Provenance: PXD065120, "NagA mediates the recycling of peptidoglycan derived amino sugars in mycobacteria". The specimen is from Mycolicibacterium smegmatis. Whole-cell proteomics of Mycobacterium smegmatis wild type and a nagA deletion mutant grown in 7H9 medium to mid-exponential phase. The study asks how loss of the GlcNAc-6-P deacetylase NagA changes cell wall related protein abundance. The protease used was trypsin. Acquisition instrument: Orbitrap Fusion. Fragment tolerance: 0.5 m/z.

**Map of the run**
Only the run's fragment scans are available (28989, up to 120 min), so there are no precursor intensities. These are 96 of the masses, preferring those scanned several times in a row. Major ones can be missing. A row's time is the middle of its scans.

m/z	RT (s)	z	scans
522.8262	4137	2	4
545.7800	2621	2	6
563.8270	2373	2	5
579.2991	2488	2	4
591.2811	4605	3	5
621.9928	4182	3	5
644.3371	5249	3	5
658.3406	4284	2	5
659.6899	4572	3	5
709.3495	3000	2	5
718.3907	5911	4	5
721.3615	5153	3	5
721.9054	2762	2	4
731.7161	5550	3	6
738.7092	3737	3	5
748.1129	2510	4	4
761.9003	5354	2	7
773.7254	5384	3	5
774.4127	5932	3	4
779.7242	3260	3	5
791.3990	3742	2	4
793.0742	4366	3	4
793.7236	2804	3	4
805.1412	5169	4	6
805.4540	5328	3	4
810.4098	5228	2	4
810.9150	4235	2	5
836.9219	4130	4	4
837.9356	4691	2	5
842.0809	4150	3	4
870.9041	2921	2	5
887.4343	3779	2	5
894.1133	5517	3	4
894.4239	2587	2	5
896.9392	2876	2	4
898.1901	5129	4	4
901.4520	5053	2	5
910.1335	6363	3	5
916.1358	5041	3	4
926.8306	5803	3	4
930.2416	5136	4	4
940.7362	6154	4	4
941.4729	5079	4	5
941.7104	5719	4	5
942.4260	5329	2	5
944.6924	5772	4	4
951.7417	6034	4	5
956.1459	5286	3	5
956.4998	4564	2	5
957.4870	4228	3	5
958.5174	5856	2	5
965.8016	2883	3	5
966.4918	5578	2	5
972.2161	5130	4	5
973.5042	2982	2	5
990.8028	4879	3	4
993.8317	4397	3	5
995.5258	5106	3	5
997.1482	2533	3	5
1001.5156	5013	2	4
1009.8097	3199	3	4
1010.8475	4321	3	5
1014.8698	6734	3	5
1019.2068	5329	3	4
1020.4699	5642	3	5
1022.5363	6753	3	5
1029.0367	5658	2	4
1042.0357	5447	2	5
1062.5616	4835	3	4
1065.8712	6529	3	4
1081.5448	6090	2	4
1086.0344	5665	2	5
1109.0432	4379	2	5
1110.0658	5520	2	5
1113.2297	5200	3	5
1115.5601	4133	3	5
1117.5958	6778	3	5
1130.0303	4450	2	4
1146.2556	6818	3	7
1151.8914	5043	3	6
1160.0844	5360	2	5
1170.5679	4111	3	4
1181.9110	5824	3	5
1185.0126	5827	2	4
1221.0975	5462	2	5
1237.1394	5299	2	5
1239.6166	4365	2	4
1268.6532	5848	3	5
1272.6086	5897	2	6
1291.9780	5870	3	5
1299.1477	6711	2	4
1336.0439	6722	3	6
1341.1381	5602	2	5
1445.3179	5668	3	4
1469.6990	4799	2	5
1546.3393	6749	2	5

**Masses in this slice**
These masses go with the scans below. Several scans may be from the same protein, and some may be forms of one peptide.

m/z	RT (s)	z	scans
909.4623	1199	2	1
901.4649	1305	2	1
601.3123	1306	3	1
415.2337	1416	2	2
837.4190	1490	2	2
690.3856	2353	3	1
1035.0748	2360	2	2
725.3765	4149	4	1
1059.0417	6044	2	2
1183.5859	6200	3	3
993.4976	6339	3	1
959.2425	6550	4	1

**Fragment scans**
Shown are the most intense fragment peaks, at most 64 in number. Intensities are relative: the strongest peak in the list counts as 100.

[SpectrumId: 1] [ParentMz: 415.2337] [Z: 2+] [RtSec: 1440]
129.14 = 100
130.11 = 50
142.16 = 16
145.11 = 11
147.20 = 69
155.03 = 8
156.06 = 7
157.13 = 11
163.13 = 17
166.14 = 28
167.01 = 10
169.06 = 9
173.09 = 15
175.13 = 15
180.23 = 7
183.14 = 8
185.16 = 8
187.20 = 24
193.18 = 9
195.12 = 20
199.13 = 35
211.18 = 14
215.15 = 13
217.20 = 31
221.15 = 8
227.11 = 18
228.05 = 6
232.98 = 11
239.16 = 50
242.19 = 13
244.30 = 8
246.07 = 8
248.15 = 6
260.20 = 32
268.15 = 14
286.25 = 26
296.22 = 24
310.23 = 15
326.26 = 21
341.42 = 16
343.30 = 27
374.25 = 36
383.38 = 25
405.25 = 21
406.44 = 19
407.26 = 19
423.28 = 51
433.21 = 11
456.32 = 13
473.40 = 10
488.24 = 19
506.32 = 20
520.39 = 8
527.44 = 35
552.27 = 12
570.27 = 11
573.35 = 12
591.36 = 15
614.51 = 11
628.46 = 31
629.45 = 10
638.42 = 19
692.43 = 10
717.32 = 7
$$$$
Peptide: HTALM[Oxidation]LK
Assignment confidence: confident
Assignments: 129.14 = y1-H2O, 147.20 = y1, 211.18 = a2, 221.15 = b2-H2O, 239.16 = b2, 242.19 = y2-H2O, 260.20 = y2, 296.22 = y5^2+, 310.23 = b3, 405.25 = b4-H2O, 407.26 = y3, 423.28 = b4, 520.39 = y4, 552.27 = b5-H2O, 570.27 = b5, 591.36 = y5, 692.43 = y6

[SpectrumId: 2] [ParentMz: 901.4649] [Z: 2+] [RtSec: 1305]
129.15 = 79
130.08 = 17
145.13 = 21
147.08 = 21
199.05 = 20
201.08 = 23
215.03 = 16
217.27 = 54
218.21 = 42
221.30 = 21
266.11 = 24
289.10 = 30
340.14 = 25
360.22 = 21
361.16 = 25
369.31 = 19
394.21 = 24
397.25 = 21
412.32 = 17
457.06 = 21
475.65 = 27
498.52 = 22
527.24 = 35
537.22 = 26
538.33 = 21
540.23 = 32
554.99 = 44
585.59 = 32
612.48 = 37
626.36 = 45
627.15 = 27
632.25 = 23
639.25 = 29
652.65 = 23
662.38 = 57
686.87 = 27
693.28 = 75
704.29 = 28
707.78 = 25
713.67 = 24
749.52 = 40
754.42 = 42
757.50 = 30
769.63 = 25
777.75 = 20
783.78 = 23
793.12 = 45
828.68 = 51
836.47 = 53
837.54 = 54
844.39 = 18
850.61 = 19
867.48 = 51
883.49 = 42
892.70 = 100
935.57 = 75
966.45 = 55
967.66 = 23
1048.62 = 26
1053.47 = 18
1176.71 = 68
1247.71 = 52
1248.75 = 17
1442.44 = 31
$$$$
Peptide: TMGHAGAIVSGSSGTAAAKK
Assignment confidence: fairly confident
Assignments: 129.15 = y1-H2O, 147.08 = y1, 215.03 = b2-H2O, 527.24 = a6, 537.22 = b6-H2O, 626.36 = b7, 828.68 = b19^2+, 892.70 = precursor-H2O^2+, 1176.71 = y13, 1247.71 = y14, 1248.75 = y14 M+1

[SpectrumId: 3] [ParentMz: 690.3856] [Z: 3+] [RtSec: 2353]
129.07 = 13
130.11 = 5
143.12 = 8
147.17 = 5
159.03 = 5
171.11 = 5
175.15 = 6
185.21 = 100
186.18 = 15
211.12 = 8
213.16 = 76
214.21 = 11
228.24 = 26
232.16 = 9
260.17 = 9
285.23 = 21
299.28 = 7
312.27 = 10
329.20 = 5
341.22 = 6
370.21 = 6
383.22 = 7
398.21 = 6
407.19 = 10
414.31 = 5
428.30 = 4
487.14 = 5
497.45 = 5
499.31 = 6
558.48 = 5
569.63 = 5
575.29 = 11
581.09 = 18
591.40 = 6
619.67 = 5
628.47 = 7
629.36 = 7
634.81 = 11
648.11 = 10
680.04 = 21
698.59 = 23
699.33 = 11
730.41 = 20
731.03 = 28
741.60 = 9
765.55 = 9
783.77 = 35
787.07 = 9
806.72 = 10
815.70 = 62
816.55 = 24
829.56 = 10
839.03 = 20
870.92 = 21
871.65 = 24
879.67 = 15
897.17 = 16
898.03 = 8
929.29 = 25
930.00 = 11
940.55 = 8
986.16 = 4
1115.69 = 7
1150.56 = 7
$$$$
Relative to scan 1, this peptide measures about 1239.68 Da heavier. The peaks in common include scan 1's y1, y2, y3 and y5.
Peptide: VIVQGITGGEGTKHTALM[Oxidation]LK
Assignment confidence: confident
Assignments: 129.07 = y1-H2O, 147.17 = y1, 185.21 = a2, 213.16 = b2, 260.17 = y2, 312.27 = b3, 407.19 = y3, 558.48 = y10^2+, 591.40 = y5, 680.04 = y13^2+, 730.41 = y14^2+, 787.07 = y15^2+, 815.70 = y16^2+, 829.56 = y7, 879.67 = y17^2+, 929.29 = y18^2+, 940.55 = y8-NH3, 1115.69 = y10

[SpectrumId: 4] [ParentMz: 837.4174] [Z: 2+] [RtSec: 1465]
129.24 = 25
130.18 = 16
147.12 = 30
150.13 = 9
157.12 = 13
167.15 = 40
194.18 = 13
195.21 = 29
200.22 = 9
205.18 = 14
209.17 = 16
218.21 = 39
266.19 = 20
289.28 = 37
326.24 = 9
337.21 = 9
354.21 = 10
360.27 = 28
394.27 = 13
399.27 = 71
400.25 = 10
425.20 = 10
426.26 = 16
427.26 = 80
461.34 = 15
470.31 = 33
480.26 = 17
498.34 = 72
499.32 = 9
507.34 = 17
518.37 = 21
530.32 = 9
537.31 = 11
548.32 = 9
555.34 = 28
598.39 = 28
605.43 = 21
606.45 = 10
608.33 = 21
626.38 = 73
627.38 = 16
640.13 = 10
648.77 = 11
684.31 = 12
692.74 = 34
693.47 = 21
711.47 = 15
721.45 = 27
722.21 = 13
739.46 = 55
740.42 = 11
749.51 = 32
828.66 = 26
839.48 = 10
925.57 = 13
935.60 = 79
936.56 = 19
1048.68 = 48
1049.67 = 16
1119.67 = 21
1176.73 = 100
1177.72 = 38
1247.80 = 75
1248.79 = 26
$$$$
Against scan 2, the neutral mass is about 128.09 Da lighter. Recurring here: scan 2's b7 and y1. Shifted by that mass: scan 2's y13 to 1048.68 (y12 here), y14 to 1119.67 (y13 here).
Peptide: TMGHAGAIVSGSSGTAAAK
Assignment confidence: confident
Assignments: 129.24 = y1-H2O, 147.12 = y1, 200.22 = y2-H2O, 205.18 = a2, 218.21 = y2, 289.28 = y3, 360.27 = y4, 399.27 = a4, 427.26 = b4, 461.34 = y5, 470.31 = a5, 480.26 = b5-H2O, 498.34 = b5, 499.32 = b5 M+1, 518.37 = y6, 537.31 = b6-H2O, 555.34 = b6, 598.39 = a7, 605.43 = y7, 606.45 = y7 M+1, 608.33 = b7-H2O, 626.38 = b7, 627.38 = b7 M+1, 711.47 = a8, 721.45 = b8-H2O, 739.46 = b8, 740.42 = b8 M+1, 749.51 = y9, 828.66 = precursor-H2O^2+, 925.57 = b10, 935.60 = y11, 936.56 = y11 M+1, 1048.68 = y12, 1049.67 = y12 M+1, 1119.67 = y13, 1176.73 = y14, 1177.72 = y14 M+1, 1247.80 = y15, 1248.79 = y15 M+1

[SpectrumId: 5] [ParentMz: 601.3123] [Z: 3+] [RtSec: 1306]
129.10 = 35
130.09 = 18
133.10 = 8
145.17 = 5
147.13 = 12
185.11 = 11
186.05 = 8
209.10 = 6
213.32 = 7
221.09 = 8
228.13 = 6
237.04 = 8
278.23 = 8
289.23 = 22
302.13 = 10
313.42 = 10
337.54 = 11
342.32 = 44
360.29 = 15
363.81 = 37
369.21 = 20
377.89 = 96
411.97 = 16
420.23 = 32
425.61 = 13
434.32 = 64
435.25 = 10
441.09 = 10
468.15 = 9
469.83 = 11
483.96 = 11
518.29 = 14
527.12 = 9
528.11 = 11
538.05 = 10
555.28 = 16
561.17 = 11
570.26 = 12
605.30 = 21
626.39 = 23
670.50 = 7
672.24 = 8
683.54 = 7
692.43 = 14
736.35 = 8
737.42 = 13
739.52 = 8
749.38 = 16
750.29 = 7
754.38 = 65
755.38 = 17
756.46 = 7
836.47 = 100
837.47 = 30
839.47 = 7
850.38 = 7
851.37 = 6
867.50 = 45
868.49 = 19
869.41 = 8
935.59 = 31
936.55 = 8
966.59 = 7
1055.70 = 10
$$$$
Compared with scan 4, the neutral mass is about 128.09 Da heavier. Recurring here: that scan's y1, y3, y4, y6, y7, y9 and y11. Moved by the same mass: that scan's b4 to 555.28 (b5 here), b5 to 626.39 (b6 here), b6 to 683.54 (b7 here), b7 to 754.38 (b8 here), b8 to 867.50 (b9 here).
Peptide: KTMGHAGAIVSGSSGTAAAK
Assignment confidence: confident
Assignments: 129.10 = y1-H2O, 145.17 = y3^2+, 147.13 = y1, 278.23 = b5^2+, 289.23 = y3, 342.32 = b7^2+ or y4-H2O, 360.29 = y4, 377.89 = b8^2+, 434.32 = b9^2+, 468.15 = y11^2+, 483.96 = b10^2+, 518.29 = y6, 555.28 = b5, 605.30 = y7, 626.39 = b6, 683.54 = b7, 692.43 = y8, 736.35 = b8-H2O, 737.42 = b8-NH3, 749.38 = y9, 750.29 = y9 M+1, 754.38 = b8, 755.38 = b8 M+1, 836.47 = y10, 839.47 = a9, 850.38 = b9-NH3, 867.50 = b9, 868.49 = b9 M+1, 935.59 = y11, 936.55 = y11 M+1, 966.59 = b10

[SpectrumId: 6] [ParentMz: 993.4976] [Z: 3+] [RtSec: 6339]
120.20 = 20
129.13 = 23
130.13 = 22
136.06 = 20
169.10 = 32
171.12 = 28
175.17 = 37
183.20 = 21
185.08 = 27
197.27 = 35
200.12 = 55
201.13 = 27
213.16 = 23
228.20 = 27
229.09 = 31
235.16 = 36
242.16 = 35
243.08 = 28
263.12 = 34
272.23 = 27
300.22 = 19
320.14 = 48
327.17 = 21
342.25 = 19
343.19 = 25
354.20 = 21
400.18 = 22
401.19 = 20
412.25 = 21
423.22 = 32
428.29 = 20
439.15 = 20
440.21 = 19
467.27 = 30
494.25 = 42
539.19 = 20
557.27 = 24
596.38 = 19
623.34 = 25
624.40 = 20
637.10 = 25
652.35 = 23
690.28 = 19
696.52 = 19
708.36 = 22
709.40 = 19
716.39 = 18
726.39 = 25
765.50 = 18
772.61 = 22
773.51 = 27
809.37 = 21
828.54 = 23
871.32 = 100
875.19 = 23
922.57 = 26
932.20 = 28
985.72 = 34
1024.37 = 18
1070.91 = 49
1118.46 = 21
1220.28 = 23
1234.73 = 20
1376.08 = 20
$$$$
Peptide: DFGFSTAIGIGGDPVIGTTHIDAIEAFEK
Assignment confidence: confident
Assignments: 120.20 = Imm-F, 129.13 = y1-H2O, 235.16 = a2, 263.12 = b2, 320.14 = b3, 423.22 = y3, 467.27 = b4, 494.25 = y4, 623.34 = y5, 708.36 = b7-H2O, 716.39 = y13^2+, 726.39 = b7, 765.50 = b16-H2O^2+, 809.37 = y24^3+, 871.32 = y16^2+, 922.57 = y8, 985.72 = y19^2+, 1070.91 = y21^2+

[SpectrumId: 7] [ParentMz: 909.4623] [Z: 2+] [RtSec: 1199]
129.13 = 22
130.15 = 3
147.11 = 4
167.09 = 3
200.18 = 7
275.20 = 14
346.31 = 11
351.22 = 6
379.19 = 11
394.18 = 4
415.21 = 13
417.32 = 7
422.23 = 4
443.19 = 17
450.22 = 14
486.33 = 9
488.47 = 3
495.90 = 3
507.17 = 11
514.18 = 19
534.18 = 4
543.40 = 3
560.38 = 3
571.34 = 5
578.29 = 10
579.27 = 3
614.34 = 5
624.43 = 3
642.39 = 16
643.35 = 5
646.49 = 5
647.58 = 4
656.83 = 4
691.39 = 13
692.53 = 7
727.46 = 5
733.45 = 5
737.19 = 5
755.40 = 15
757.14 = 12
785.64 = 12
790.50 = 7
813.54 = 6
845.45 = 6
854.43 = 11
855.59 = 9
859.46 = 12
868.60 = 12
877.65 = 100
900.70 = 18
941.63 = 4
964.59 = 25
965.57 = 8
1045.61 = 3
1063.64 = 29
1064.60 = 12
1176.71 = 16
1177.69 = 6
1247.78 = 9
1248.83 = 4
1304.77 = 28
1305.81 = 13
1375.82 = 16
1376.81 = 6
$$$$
Relative to scan 2, the neutral mass is about 15.99 Da heavier. Recurring here: that scan's y1, y13 and y14. Moved by the same mass: that scan's b7 to 642.39.
Peptide: TM[Oxidation]GHAGAIVSGSSGTAAAKK
Assignment confidence: confident
Assignments: 129.13 = y1-H2O, 147.11 = y1, 275.20 = y2, 346.31 = y3, 415.21 = a4, 417.32 = y4, 443.19 = b4, 486.33 = a5, 488.47 = y5, 514.18 = b5, 614.34 = a7, 642.39 = b7, 643.35 = b7 M+1, 646.49 = y7, 727.46 = a8, 733.45 = y8, 755.40 = b8, 757.14 = y17^2+, 785.64 = y18^2+, 854.43 = b9, 877.65 = y10, 900.70 = precursor-H2O^2+, 941.63 = b10, 964.59 = y11, 965.57 = y11 M+1, 1045.61 = y12-H2O, 1063.64 = y12, 1064.60 = y12 M+1, 1176.71 = y13, 1177.69 = y13 M+1, 1247.78 = y14, 1248.83 = y14 M+1, 1304.77 = y15, 1305.81 = y15 M+1, 1375.82 = y16, 1376.81 = y16 M+1

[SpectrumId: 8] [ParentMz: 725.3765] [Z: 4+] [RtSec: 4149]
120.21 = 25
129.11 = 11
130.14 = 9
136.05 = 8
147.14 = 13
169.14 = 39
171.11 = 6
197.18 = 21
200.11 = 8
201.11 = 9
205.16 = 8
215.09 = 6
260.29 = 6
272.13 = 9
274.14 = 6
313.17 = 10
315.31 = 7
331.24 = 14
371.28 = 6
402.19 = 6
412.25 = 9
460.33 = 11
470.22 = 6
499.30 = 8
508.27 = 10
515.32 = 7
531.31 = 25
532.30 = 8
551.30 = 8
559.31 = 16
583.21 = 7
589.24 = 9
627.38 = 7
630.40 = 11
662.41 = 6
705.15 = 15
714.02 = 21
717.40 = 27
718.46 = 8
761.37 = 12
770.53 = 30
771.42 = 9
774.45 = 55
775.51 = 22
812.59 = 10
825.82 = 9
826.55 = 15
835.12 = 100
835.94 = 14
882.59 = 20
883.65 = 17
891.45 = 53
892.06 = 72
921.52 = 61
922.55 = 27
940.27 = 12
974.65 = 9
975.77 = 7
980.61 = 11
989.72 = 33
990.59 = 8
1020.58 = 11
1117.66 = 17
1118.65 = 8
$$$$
Peptide: AGTTVSHKDKDGNDIELPVFGSVAEAIK
Assignment confidence: confident
Assignments: 120.21 = Imm-F, 129.11 = b2, 147.14 = y1, 260.29 = y2, 313.17 = b4-H2O or y3-H2O, 331.24 = y3, 402.19 = a5, 412.25 = b5-H2O, 460.33 = y4, 499.30 = b6-H2O, 531.31 = y5, 532.30 = y5 M+1, 559.31 = y11^2+, 630.40 = y6, 714.02 = b14^2+, 717.40 = y7, 718.46 = y7 M+1, 761.37 = b15-H2O^2+, 770.53 = b15^2+, 774.45 = y8, 775.51 = y8 M+1, 835.12 = b16^2+, 882.59 = b17-H2O^2+, 891.45 = b17^2+, 921.52 = y9, 922.55 = y9 M+1, 940.27 = b18^2+, 980.61 = b19-H2O^2+, 989.72 = b19^2+, 1020.58 = y10, 1117.66 = y11, 1118.65 = y11 M+1

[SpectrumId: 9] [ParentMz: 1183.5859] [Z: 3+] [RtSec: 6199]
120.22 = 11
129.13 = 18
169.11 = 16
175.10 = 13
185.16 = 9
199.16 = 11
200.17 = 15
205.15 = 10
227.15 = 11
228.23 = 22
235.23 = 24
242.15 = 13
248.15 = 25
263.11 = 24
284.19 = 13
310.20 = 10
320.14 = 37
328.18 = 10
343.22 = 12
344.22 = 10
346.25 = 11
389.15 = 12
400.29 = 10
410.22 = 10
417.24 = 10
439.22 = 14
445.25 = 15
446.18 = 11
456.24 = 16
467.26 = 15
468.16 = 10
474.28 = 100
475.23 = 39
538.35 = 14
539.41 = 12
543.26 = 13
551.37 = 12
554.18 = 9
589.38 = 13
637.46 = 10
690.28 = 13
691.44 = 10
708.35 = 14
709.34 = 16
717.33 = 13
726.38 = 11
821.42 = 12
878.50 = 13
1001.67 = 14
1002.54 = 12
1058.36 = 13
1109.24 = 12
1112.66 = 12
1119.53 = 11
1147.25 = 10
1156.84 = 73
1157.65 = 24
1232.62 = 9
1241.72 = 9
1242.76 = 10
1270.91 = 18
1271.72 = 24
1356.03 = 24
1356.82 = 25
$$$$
Against scan 6, this peptide measures about 570.26 Da heavier. Recurring here: scan 6's b2, b3, b4 and b7. Moved by the same mass, divided by the ion's charge: scan 6's y13^2+ to 1001.67 (y18^2+ here), y19^2+ to 1270.91 (y24^2+ here), y21^2+ to 1356.03 (y26^2+ here).
Peptide: DFGFSTAIGIGGDPVIGTTHIDAIEAFEKDPETK
Assignment confidence: fairly confident
Assignments: 120.22 = Imm-F, 129.13 = y1-H2O, 248.15 = y2, 263.11 = b2, 320.14 = b3, 439.22 = a4, 456.24 = y4-H2O, 467.26 = b4, 474.28 = y4, 475.23 = y4 M+1, 554.18 = b5, 589.38 = y5, 708.35 = b7-H2O, 717.33 = y6, 726.38 = b7, 821.42 = b8-H2O, 1001.67 = y18^2+, 1058.36 = y19^2+ or b31^3+, 1147.25 = y21-H2O^2+, 1270.91 = y24^2+, 1356.03 = y26^2+

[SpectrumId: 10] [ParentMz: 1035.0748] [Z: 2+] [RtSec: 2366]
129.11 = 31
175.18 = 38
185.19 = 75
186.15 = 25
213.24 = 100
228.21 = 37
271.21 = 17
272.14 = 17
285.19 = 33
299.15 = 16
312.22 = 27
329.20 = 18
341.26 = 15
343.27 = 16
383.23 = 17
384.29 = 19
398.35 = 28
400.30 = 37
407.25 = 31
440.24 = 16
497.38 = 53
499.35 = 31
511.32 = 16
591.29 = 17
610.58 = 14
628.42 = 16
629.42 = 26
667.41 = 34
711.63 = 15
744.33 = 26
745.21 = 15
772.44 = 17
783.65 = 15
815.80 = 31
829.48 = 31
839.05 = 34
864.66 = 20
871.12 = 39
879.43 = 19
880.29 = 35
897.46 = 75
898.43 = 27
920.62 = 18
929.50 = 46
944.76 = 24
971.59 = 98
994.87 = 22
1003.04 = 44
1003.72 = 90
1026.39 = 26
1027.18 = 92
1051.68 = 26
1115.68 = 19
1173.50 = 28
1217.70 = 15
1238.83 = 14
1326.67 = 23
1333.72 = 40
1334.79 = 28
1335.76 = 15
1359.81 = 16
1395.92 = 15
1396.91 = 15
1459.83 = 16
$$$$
Same neutral mass as scan 3, at another charge and at about the same time. The peaks in common include scan 3's b2, b3, y3, y5, y7, y10, y16^2+ and y17^2+.
Peptide: VIVQGITGGEGTKHTALM[Oxidation]LK
Assignment confidence: confident
Assignments: 129.11 = y1-H2O, 185.19 = a2, 213.24 = b2, 312.22 = b3, 407.25 = y3, 440.24 = b4, 497.38 = b5, 591.29 = y5, 610.58 = b6, 711.63 = b7, 815.80 = y16^2+, 829.48 = y7, 879.43 = y17^2+, 1026.39 = precursor-H2O^2+, 1115.68 = y10, 1359.81 = b14-H2O, 1459.83 = y14

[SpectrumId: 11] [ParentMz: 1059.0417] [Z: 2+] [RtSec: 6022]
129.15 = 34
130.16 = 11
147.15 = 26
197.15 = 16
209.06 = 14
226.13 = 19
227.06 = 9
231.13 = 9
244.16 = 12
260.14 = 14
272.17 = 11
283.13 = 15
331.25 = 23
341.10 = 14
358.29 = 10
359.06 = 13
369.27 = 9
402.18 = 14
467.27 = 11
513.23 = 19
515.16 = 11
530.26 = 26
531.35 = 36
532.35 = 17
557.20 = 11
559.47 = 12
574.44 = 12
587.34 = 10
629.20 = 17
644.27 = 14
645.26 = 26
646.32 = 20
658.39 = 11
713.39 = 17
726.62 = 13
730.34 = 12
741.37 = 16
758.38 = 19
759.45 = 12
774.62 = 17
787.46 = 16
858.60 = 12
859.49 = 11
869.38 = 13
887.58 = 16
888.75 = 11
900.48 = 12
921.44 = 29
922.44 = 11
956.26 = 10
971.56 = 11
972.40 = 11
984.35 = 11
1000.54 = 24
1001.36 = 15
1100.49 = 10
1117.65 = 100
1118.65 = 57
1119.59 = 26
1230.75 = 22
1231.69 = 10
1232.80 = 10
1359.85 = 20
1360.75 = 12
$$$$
Against scan 8, the neutral mass is about 781.41 Da lighter. Shared peaks include that scan's y1, y2, y5, y8, y9, y11 and y11^2+.
Peptide: DKDGNDIELPVFGSVAEAIK
Assignment confidence: confident
Assignments: 129.15 = y1-H2O, 147.15 = y1, 226.13 = b2-H2O, 244.16 = b2, 260.14 = y2, 331.25 = y3 or a3, 341.10 = b3-H2O, 359.06 = b3, 513.23 = b5-NH3, 530.26 = b5, 531.35 = y5, 532.35 = y5 M+1, 559.47 = y11^2+, 645.26 = b6, 730.34 = a7, 741.37 = b7-NH3, 758.38 = b7, 759.45 = b7 M+1, 774.62 = y8, 869.38 = b8-H2O, 921.44 = y9, 922.44 = y9 M+1, 972.40 = a9, 1000.54 = b9, 1001.36 = b9 M+1, 1117.65 = y11, 1118.65 = y11 M+1, 1230.75 = y12, 1231.69 = y12 M+1, 1359.85 = y13, 1360.75 = y13 M+1

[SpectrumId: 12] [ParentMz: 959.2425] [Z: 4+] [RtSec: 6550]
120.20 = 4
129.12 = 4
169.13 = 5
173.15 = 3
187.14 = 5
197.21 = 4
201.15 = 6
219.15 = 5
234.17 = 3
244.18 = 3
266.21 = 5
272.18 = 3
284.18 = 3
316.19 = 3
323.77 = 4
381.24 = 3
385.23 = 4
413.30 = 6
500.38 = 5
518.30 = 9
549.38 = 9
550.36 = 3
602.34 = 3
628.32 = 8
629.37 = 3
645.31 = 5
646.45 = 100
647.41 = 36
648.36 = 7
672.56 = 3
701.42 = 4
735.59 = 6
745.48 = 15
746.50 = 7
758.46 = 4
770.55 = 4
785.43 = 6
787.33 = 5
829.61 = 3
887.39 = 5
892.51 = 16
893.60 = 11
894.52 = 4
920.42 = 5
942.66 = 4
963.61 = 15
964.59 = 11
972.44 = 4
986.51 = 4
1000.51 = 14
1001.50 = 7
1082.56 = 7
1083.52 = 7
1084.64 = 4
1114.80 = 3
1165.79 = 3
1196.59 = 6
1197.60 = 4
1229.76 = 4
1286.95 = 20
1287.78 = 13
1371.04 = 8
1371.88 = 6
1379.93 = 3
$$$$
Relative to scan 11, this peptide measures about 1716.87 Da heavier. The peaks in common include scan 11's b2, b6, b7 and b9.
Peptide: DKDGNDIELPVFGSVAEAIKETGADVSIAFVPPAFSK
Assignment confidence: confident
Assignments: 120.20 = Imm-F, 129.12 = y1-H2O, 234.17 = y2, 244.18 = b2, 381.24 = y3, 549.38 = y5, 550.36 = y5 M+1, 628.32 = b6-NH3 or y6-H2O, 645.31 = b6, 646.45 = y6, 647.41 = y6 M+1, 672.56 = b12^2+, 745.48 = y7, 746.50 = y7 M+1, 758.46 = b7, 829.61 = b16^2+, 887.39 = b8, 892.51 = y8, 893.60 = y8 M+1, 963.61 = y9, 964.59 = y9 M+1, 1000.51 = b9, 1001.50 = b9 M+1, 1114.80 = b21^2+, 1196.59 = b11, 1197.60 = b11 M+1, 1286.95 = b25^2+, 1371.04 = b27-H2O^2+ or b27-NH3^2+, 1379.93 = b27^2+

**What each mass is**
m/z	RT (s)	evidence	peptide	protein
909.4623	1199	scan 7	TM[Oxidation]GHAGAIVSGSSGTAAAKK	sucD
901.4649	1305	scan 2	TMGHAGAIVSGSSGTAAAKK	sucD
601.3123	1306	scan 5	KTMGHAGAIVSGSSGTAAAK	sucD
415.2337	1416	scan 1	HTALM[Oxidation]LK	sucD
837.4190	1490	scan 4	TMGHAGAIVSGSSGTAAAK	sucD
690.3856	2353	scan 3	VIVQGITGGEGTKHTALM[Oxidation]LK	sucD
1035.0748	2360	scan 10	VIVQGITGGEGTKHTALM[Oxidation]LK	sucD
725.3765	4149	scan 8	AGTTVSHKDKDGNDIELPVFGSVAEAIK	sucD
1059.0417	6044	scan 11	DKDGNDIELPVFGSVAEAIK	sucD
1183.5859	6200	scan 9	DFGFSTAIGIGGDPVIGTTHIDAIEAFEKDPETK	sucD
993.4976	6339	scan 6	DFGFSTAIGIGGDPVIGTTHIDAIEAFEK	sucD
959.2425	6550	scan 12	DKDGNDIELPVFGSVAEAIKETGADVSIAFVPPAFSK	sucD

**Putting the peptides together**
- Scans 1, 2, 3, 4, 5, 6, 7, 8, 9, 10, 11 and 12: 10 peptides of Succinate--CoA ligase [ADP-forming] subunit alpha (sucD, A0R3M3). These scans cover residues 11-30, 44-88, 178-211 and 252-272 of its 300 residues.